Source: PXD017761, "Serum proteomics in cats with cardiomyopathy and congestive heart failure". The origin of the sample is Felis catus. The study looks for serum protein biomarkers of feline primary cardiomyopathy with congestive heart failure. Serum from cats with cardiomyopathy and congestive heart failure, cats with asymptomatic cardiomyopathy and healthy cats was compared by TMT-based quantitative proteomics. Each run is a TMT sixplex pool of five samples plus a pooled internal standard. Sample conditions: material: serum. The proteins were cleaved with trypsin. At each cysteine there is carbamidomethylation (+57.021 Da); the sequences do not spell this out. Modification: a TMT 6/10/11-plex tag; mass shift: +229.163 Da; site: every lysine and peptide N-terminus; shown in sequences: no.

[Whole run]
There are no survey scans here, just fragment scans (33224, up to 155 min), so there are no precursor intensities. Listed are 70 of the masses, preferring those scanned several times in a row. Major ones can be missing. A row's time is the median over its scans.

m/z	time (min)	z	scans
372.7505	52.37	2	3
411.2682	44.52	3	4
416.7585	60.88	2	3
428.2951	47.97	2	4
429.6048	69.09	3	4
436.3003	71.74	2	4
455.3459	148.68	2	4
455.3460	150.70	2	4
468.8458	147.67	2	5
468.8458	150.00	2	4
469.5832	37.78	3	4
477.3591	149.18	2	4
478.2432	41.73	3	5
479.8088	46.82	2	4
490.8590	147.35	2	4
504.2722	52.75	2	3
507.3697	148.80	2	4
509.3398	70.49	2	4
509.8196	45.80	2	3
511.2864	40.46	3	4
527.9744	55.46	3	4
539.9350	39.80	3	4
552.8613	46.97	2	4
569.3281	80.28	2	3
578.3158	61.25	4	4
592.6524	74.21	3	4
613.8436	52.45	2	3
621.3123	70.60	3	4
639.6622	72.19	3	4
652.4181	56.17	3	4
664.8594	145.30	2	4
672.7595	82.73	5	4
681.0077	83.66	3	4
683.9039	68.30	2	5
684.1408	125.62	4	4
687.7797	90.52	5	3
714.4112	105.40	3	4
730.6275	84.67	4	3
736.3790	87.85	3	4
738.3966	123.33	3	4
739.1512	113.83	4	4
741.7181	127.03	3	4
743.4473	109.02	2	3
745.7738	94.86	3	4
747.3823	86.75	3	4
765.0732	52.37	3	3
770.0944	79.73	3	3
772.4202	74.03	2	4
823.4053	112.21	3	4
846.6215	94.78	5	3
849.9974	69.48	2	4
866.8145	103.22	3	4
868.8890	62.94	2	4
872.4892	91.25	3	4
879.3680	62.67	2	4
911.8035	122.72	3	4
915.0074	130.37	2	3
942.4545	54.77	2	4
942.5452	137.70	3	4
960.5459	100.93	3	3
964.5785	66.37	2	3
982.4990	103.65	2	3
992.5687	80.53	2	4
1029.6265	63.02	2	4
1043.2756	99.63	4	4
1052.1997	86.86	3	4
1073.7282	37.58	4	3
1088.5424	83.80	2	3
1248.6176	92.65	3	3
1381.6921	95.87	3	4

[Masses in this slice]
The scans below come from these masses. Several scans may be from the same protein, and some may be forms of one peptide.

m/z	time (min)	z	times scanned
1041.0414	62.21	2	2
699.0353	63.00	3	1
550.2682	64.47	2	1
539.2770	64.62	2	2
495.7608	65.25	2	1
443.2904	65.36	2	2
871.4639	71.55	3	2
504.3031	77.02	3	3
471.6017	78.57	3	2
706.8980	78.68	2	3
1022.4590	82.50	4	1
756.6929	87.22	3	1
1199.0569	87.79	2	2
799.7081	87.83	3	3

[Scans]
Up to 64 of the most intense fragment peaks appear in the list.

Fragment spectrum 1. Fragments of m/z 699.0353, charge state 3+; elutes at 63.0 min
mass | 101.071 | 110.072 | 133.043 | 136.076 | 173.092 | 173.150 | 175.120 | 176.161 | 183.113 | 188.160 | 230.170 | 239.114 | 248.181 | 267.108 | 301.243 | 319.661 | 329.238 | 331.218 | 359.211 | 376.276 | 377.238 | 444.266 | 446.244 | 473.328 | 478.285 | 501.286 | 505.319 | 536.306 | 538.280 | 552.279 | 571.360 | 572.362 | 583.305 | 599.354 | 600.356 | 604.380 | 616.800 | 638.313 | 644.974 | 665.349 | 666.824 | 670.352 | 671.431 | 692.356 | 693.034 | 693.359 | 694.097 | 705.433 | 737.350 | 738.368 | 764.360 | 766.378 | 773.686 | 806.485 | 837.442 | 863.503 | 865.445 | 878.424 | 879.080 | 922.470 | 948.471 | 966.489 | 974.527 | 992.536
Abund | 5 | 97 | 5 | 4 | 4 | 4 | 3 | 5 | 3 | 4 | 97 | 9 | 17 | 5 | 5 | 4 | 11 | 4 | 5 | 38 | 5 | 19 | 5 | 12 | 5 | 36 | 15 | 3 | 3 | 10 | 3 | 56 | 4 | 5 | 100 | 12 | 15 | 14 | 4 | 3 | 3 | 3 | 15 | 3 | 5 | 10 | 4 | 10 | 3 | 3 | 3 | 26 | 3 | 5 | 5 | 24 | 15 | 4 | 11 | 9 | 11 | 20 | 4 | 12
Peptide matches: unidentified

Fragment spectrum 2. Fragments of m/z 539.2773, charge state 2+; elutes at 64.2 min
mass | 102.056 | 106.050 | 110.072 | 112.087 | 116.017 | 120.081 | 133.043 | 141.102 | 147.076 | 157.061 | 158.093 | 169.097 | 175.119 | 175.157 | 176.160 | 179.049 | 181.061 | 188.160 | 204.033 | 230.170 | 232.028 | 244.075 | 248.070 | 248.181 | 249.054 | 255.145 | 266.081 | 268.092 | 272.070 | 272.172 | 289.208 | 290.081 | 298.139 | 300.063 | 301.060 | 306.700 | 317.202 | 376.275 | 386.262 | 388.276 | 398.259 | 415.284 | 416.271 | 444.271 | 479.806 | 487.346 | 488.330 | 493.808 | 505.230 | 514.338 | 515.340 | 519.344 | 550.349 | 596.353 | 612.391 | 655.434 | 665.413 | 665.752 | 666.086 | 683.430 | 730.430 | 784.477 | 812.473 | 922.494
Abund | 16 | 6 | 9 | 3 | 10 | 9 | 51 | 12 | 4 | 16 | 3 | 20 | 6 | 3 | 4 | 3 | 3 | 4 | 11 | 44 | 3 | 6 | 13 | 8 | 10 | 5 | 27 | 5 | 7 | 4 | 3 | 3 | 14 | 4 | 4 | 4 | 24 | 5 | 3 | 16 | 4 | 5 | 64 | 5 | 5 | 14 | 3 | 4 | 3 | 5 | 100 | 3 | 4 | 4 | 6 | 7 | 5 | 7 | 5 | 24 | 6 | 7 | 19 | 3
Peptide matches:
1) SVVPAECS | firm
Source protein: Ig-like domain-containing protein (A0ABI7XR57)
Ions assigned:
102.06 imm E
106.05 y1
133.04 imm C(cam)
141.10 int. PA-CO
169.10 int. PA
230.17 cleaved tag
248.07 y2-H2O
266.08 y2
272.07 int. EC-H2O
289.21 a1
290.08 int. EC
298.14 int. PAE
317.20 b1
388.28 a2
398.26 b2-H2O
416.27 b2
487.35 a3
515.34 b3
612.39 b4
655.43 a5
665.41 b5-H2O
683.43 b5
784.48 a6
812.47 b6

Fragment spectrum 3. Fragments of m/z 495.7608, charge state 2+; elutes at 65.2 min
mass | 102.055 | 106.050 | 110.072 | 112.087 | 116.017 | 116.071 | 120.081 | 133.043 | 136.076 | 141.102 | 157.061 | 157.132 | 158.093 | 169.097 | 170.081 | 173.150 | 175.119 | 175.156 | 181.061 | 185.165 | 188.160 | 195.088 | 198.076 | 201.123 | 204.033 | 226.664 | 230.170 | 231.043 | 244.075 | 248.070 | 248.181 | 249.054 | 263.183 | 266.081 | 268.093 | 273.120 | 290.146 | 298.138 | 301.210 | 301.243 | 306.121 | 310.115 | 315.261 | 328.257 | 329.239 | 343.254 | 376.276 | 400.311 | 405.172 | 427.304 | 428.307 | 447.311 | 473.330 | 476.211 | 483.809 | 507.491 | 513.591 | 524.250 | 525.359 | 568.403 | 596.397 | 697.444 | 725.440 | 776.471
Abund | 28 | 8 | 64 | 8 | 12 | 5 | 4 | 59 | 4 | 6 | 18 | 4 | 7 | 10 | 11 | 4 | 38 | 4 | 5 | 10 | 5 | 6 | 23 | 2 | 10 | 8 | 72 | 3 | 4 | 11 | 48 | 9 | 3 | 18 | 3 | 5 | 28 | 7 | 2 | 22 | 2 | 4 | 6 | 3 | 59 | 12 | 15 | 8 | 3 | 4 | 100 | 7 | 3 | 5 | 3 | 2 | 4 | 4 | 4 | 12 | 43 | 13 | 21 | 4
Compared with scan 2, the neutral mass is about 87.03 Da lighter. The peaks in common include that scan's y1 and y2. Moved by the same mass: scan 2's b2 to 329.24 (b1 here), b3 to 428.31 (b2 here), b4 to 525.36 (b3 here), b5 to 596.40 (b4 here), b6 to 725.44 (b5 here).
Peptide matches:
1) VVPAECS | firm
Source protein: Ig-like domain-containing protein (A0ABI7XR57)
Ions assigned:
102.06 imm E
106.05 y1
133.04 imm C(cam)
230.17 cleaved tag
248.07 y2-H2O
266.08 y2
298.14 int. PAE
301.24 a1
329.24 b1
400.31 a2
428.31 b2
525.36 b3
568.40 a4
596.40 b4
697.44 a5
725.44 b5

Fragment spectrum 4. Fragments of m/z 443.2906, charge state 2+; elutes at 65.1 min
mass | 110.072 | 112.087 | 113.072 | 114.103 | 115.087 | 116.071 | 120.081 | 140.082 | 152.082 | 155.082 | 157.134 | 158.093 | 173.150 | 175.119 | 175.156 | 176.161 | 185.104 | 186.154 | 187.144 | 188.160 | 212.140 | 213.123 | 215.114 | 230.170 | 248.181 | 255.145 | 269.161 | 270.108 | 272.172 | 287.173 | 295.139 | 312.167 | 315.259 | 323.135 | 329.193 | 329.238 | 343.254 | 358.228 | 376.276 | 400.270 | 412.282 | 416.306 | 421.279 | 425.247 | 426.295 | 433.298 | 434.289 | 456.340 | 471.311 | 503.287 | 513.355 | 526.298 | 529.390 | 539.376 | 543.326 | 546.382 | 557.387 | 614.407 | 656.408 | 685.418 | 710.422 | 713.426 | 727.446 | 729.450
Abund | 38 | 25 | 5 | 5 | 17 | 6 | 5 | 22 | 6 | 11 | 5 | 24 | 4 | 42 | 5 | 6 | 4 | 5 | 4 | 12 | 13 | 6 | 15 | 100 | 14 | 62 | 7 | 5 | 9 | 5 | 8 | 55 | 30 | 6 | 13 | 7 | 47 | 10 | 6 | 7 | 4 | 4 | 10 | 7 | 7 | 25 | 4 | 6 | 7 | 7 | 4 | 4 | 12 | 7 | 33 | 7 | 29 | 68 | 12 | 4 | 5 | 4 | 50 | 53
Peptide matches: none found

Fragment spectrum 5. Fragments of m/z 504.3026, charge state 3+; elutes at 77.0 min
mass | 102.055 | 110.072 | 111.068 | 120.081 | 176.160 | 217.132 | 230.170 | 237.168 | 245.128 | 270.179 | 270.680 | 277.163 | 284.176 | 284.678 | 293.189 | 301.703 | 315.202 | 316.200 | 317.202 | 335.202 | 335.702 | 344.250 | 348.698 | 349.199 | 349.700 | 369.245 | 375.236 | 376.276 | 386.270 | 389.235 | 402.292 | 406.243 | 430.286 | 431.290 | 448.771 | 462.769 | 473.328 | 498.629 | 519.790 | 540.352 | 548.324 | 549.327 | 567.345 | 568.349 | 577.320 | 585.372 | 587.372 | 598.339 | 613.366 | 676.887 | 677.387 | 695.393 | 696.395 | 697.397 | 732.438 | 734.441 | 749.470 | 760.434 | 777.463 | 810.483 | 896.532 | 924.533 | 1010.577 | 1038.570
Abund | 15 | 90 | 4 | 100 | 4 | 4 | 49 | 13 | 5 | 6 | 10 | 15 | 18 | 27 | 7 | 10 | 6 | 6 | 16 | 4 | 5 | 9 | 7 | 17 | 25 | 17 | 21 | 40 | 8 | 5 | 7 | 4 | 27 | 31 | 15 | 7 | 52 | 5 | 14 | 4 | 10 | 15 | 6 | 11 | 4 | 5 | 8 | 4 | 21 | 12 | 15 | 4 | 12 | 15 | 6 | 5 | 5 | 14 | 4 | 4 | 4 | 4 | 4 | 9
Peptide matches:
1) RPFFFNPK | firm
Source protein: Clusterin (CLU, A0ABI7ZKA1)
Ions assigned:
120.08 imm F
230.17 cleaved tag
237.17 y2(2+)
376.28 y1
386.27 b1
389.24 b4(2+)
462.77 b5(2+)
473.33 y2
498.63 precursor-NH3(3+)
519.79 b6(2+)
587.37 y3
613.37 b3-NH3
734.44 y4
749.47 a4
760.43 b4-NH3
777.46 b4
896.53 a5
924.53 b5
1010.58 a6
1038.57 b6

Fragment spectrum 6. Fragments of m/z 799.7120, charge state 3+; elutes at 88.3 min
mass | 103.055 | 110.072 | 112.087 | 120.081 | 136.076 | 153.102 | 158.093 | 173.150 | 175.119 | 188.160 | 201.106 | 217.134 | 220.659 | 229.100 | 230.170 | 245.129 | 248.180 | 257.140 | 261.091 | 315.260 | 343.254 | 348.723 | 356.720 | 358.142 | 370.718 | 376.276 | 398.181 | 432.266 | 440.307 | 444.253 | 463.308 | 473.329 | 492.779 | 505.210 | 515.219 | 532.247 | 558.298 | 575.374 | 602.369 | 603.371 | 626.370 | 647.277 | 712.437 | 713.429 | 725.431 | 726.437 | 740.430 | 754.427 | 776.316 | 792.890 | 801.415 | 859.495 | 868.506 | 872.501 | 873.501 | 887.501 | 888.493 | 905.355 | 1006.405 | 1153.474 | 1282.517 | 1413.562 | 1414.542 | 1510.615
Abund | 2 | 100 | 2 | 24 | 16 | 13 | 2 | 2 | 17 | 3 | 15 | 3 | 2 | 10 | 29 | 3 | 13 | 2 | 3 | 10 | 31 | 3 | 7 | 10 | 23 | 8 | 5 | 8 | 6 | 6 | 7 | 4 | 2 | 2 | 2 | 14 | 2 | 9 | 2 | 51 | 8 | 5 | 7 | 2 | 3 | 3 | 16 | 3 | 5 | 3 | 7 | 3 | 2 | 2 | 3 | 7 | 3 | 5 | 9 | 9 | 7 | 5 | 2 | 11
Peptide matches:
1) IPYHFPMEFTEEDNQDR | good
Source protein: Clusterin (CLU, A0ABI7ZKA1)
Ions assigned:
110.07 imm H
112.09 imm R-NH3
120.08 imm F
136.08 imm Y
158.09 y1-NH3
175.12 y1
201.11 int. PM-CO
217.13 int. FP-CO
229.10 int. PM
230.17 cleaved tag
245.13 int. FP
261.09 int. ME
315.26 a1
343.25 b1
358.14 int. PME
370.72 b4(2+)
398.18 int. PYH
440.31 b2
444.25 b5(2+)
492.78 b6(2+)
505.21 int. FPME
515.22 y4-NH3
532.25 y4
558.30 b7(2+)
575.37 a3
603.37 b3
647.28 y5
712.44 a4
740.43 b4
776.32 y6
887.50 b5
905.36 y7
1006.41 y8
1153.47 y9
1282.52 y10
1413.56 y11
1510.62 y12

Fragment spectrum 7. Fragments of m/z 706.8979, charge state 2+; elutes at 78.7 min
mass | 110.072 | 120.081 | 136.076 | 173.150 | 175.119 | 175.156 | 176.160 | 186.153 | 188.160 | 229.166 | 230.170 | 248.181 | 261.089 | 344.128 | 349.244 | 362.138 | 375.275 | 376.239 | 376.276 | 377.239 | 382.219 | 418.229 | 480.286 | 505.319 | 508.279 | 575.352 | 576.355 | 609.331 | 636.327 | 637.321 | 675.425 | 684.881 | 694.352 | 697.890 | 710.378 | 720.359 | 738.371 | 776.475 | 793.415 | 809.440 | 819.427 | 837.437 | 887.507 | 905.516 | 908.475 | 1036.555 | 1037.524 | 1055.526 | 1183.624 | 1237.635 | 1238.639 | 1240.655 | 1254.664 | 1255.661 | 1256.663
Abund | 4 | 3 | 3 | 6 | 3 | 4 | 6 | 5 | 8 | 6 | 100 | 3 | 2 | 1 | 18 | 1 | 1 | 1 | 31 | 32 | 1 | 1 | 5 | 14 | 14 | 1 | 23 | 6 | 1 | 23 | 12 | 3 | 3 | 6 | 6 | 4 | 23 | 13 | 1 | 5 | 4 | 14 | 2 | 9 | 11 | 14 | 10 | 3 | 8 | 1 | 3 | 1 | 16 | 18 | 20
Peptide matches:
1) FMETVAEK | firm
Source protein: Clusterin (CLU, A0ABI7ZKA1)
Ions assigned:
120.08 imm F
230.17 cleaved tag
261.09 int. ME
344.13 int. MET-H2O
349.24 a1
362.14 int. MET
376.28 y1
377.24 b1
480.29 a2
505.32 y2
508.28 b2
576.36 y3
609.33 a3
637.32 b3
675.43 y4
697.89 precursor-H2O(2+)
710.38 a4
720.36 b4-H2O
738.37 b4
776.48 y5
809.44 a5
819.43 b5-H2O
837.44 b5
887.51 y6-H2O
905.52 y6
908.48 b6
1036.56 y7
1037.52 b7

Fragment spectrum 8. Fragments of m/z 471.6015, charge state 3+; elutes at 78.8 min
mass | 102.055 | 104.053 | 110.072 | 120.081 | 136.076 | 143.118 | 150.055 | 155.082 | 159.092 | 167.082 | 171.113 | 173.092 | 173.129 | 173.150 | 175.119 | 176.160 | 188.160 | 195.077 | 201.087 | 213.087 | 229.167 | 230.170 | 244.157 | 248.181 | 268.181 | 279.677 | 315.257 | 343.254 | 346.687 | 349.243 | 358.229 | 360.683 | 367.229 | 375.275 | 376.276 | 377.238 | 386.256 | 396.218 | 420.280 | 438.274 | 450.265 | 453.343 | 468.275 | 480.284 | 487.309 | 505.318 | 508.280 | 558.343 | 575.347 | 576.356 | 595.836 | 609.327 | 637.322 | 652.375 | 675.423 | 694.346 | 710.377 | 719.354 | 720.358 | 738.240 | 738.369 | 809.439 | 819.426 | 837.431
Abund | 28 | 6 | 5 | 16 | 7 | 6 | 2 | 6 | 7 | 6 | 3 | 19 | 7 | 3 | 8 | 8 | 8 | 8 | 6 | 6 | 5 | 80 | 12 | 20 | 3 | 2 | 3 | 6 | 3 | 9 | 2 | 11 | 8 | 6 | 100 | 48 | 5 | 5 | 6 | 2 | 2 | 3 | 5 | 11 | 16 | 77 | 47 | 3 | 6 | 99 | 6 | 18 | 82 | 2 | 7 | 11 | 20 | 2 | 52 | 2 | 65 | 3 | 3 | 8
Same neutral mass as scan 7, in a different charge state and at about the same time. Shared peaks include scan 7's b2, b3, b4, b5, y1, y2, y3 and y4.
Peptide matches:
1) FMETVAEK | firm
Source protein: Clusterin (CLU, A0ABI7ZKA1)
Ions assigned:
102.06 imm E
104.05 imm M
120.08 imm F
143.12 int. VA-CO
171.11 int. VA
173.09 int. AE-CO
201.09 int. AE
230.17 cleaved tag
244.16 y2-H2O(2+)
279.68 y3-H2O(2+)
349.24 a1
376.28 y1
377.24 b1
480.28 a2
487.31 y2-H2O
505.32 y2
508.28 b2
558.34 y3-H2O
576.36 y3
609.33 a3
637.32 b3
675.42 y4
710.38 a4
720.36 b4-H2O
738.37 b4
809.44 a5
819.43 b5-H2O
837.43 b5

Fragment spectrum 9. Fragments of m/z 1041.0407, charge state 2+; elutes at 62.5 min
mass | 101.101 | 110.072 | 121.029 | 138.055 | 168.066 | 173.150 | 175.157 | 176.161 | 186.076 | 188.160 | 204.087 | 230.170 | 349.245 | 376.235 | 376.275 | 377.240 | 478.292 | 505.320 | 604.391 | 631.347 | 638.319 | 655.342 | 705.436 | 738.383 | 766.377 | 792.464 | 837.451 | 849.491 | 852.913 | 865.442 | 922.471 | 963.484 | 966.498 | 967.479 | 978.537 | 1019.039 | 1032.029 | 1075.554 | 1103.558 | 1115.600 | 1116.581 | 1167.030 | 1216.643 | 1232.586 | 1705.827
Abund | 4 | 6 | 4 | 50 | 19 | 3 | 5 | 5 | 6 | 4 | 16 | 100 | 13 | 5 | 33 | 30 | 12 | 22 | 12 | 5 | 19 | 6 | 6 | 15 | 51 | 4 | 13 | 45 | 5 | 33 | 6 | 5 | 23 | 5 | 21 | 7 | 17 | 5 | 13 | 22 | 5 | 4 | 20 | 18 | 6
Peptide matches:
1) FTCQVTHEGSTVEK | firm
Source protein: Ig-like domain-containing protein (A0ABI7XR57)
Ions assigned:
110.07 imm H
230.17 cleaved tag
349.25 a1
376.28 y1
377.24 b1
478.29 b2
505.32 y2
604.39 y3
638.32 b3
705.44 y4
738.38 a4
766.38 b4
792.46 y5
837.45 a5
849.49 y6
852.91 y13(2+)
865.44 b5
966.50 b6
978.54 y7
1032.03 precursor-H2O(2+)
1075.55 a7
1103.56 b7
1115.60 y8
1216.64 y9
1232.59 b8
1705.83 b13

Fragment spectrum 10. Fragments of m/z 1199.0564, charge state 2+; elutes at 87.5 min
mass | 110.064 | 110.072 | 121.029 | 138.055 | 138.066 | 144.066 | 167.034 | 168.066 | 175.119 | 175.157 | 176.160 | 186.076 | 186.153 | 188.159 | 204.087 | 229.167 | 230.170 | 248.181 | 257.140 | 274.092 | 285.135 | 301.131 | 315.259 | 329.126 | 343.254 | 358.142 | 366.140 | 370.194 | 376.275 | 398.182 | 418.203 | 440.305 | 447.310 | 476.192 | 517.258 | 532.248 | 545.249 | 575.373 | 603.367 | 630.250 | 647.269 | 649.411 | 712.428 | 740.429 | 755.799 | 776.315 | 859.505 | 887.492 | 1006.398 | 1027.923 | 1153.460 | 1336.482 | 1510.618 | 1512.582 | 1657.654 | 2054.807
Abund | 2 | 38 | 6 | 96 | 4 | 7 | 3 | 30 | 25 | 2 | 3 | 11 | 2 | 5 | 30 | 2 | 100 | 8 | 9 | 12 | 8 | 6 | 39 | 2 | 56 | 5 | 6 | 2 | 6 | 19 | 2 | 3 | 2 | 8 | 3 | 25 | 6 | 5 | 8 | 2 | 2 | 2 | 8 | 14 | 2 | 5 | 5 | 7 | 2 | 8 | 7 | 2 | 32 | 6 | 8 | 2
Same neutral mass as scan 6, at another charge. Shared peaks include that scan's b5, y1, y4, y5, y6, y8, y9 and y12.
Peptide matches:
1) IPYHFPMEFTEEDNQDR | firm
Source protein: Clusterin (CLU, A0ABI7ZKA1)
Ions assigned:
110.07 imm H
175.12 y1
230.17 cleaved tag
257.14 int. HF-CO
285.14 int. HF
301.13 int. YH
315.26 a1
343.25 b1
358.14 int. PME
398.18 int. PYH
418.20 y3
440.31 b2
532.25 y4
545.25 int. PYHF
575.37 a3
603.37 b3
630.25 y5-NH3
647.27 y5
712.43 a4
740.43 b4
755.80 y12(2+)
776.32 y6
859.51 a5
887.49 b5
1006.40 y8
1027.92 y16(2+)
1153.46 y9
1510.62 y12
1657.65 y13

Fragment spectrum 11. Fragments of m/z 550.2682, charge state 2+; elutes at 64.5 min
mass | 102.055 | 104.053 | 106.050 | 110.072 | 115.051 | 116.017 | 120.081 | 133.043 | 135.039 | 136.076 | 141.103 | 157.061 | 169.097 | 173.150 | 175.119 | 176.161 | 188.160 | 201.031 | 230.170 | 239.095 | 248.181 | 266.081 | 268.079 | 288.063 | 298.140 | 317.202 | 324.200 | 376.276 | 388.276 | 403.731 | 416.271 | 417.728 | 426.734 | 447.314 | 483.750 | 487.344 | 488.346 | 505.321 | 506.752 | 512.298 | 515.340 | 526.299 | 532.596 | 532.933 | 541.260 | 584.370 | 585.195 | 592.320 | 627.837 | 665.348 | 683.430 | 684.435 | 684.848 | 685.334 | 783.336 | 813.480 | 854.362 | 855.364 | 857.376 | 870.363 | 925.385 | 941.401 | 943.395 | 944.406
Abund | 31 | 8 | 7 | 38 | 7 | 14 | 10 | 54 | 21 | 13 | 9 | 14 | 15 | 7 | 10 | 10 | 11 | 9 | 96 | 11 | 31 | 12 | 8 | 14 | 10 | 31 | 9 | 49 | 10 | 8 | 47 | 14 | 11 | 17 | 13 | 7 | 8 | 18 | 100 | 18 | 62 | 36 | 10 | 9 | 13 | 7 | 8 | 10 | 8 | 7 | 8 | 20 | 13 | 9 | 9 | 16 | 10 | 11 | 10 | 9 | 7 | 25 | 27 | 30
Relative to scan 2, this peptide measures about 21.98 Da heavier. Recurring here: scan 2's b1, b2, b3, b5, y1 and y2.
Peptide matches:
1) SVVPAECS and a sodium ion in place of a proton (+21.982 Da), position not fixed by the fragments | good
Source protein: Ig-like domain-containing protein (A0ABI7XR57)
Ions assigned:
106.05 y1
133.04 imm C(cam)
230.17 cleaved tag
266.08 y2
317.20 b1
388.28 a2
416.27 b2
487.34 a3
515.34 b3
541.26 precursor-H2O(2+)
585.20 y5
683.43 b5
783.34 y7

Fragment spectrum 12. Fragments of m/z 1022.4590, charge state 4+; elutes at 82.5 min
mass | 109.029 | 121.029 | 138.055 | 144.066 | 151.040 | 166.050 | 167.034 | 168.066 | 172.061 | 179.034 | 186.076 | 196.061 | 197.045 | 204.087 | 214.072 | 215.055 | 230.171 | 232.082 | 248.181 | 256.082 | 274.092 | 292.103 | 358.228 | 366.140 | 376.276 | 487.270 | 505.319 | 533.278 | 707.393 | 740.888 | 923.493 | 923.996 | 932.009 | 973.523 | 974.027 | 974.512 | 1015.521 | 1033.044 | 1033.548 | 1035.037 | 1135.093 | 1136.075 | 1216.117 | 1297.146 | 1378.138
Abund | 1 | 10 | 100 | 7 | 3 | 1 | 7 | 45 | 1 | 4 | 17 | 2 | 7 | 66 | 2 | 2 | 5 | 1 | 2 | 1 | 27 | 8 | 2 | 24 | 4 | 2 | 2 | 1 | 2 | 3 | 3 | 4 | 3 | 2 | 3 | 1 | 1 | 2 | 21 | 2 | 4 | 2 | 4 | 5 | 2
Peptide matches:
1) QELNNSLQMAEK carrying about 2223 Da of N-glycan of unsettled composition, taking the precursor as the M+1 isotope peak | good
Source protein: Clusterin (CLU, A0ABI7ZKA1)
Ions assigned:
138.06 oxonium HexNAc fragment
144.07 oxonium HexNAc fragment
168.07 oxonium HexNAc-2H2O
186.08 oxonium HexNAc-H2O
204.09 oxonium HexNAc
230.17 cleaved tag
358.23 b1
366.14 oxonium HexHexNAc
376.28 y1
487.27 b2
505.32 y2
707.39 y4
932.01 Y0(2+)
1033.55 Y1(2+)
1135.09 Y2(2+)
1216.12 Y3(2+)
1297.15 Y4(2+)

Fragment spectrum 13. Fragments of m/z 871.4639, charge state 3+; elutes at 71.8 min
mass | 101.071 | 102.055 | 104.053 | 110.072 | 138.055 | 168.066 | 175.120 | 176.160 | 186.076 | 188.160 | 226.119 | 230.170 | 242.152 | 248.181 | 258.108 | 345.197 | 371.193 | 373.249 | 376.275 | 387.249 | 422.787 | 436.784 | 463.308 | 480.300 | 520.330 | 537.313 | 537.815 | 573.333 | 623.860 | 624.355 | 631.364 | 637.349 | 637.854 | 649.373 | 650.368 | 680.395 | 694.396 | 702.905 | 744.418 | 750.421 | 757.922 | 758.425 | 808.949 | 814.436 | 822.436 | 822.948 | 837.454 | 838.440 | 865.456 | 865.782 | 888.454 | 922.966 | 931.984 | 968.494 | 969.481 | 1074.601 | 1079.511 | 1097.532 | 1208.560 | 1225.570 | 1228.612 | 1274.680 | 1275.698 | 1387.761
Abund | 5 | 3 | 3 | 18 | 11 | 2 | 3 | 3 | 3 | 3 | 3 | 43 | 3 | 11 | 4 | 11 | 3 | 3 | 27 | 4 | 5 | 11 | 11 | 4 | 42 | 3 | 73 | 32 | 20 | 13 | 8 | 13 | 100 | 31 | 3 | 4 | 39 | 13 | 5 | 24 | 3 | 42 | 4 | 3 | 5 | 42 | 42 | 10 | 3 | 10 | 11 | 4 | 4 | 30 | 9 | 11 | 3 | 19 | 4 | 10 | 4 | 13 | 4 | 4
Peptide matches:
1) DKAVSDAELQEMSTEGSK | firm
Source protein: Clusterin (CLU, A0ABI7ZKA1)
Ions assigned:
101.07 imm Q
102.06 imm E
104.05 imm M
230.17 cleaved tag
242.15 int. LQ
258.11 int. QE
345.20 b1
371.19 int. ELQ
376.28 y1
387.25 b3(2+)
436.78 b4(2+)
463.31 y2
480.30 b5(2+)
520.33 y3
537.82 b6(2+)
573.33 b7(2+)
631.36 y4-H2O
637.85 b8(2+)
649.37 y4
694.40 b9(2+)
750.42 y5
758.43 b10(2+)
814.44 b11-NH3(2+)
822.95 b11(2+)
837.45 y6
865.46 precursor-H2O(3+)
865.78 precursor-NH3(3+)
922.97 b13-H2O(2+)
931.98 b13(2+)
968.49 y7
1079.51 y8-H2O
1097.53 y8
1208.56 y9-NH3

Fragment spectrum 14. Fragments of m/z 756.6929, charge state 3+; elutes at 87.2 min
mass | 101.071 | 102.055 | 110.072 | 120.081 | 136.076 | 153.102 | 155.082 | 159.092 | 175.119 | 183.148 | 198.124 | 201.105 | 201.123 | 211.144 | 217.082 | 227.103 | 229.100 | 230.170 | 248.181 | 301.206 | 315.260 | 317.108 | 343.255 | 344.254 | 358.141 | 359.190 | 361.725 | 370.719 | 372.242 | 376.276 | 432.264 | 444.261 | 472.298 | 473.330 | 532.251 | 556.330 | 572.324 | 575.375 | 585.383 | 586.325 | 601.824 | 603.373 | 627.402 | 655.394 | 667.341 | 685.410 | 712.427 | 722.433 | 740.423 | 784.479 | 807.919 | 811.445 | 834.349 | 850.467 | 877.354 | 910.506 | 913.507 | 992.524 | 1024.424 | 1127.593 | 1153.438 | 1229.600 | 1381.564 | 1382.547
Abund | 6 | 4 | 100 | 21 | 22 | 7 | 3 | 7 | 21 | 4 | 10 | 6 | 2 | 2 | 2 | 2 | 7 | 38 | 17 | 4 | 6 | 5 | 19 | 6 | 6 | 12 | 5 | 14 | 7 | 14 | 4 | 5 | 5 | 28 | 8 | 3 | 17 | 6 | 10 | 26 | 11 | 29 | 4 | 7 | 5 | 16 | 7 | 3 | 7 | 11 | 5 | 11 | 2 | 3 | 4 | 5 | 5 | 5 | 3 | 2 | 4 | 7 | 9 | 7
Peptide matches:
1) IPYHFPMEFTEDNQDR | firm
Source protein: a variant or close relative of Clusterin (CLU, A0ABI7ZKA1)
Ions assigned:
101.07 imm Q
102.06 imm E
110.07 imm H
120.08 imm F
136.08 imm Y
175.12 y1
201.11 int. PM-CO
229.10 int. PM
230.17 cleaved tag
315.26 a1
343.26 b1
358.14 int. PME
370.72 b4(2+)
444.26 b5(2+)
532.25 y4
575.38 a3
603.37 b3
740.42 b4
877.35 y7
1024.42 y8
1381.56 y11

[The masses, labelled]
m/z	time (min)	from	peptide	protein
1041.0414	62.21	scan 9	FTCQVTHEGSTVEK	Ig-like domain-containing protein (A0ABI7XR57)
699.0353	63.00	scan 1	no label	-
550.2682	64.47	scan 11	SVVPAECS plus a sodium ion in place of a proton (+21.982 Da), site not determined	Ig-like domain-containing protein (A0ABI7XR57)
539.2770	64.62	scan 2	SVVPAECS	Ig-like domain-containing protein (A0ABI7XR57)
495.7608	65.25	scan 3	VVPAECS	Ig-like domain-containing protein (A0ABI7XR57)
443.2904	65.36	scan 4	no label	-
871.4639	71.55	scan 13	DKAVSDAELQEMSTEGSK	CLU
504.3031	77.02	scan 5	RPFFFNPK	CLU
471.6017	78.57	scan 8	FMETVAEK	CLU
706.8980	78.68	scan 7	FMETVAEK	CLU
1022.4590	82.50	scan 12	QELNNSLQMAEK carrying about 2223 Da of N-glycan of unsettled composition, taking the precursor as the M+1 isotope peak	CLU
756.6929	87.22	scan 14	IPYHFPMEFTEDNQDR	a variant or close relative of CLU
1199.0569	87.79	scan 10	IPYHFPMEFTEEDNQDR	CLU
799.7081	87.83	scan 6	IPYHFPMEFTEEDNQDR	CLU

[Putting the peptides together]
- Scans 2, 3, 9 and 11: 3 peptides of Ig-like domain-containing protein (A0ABI7XR57). These scans cover residues 85-106 of its 106 residues.
- Scans 5, 6, 7, 8, 10, 12, 13 and 14: 6 peptides of Clusterin (CLU, A0ABI7ZKA1) or of its close relatives.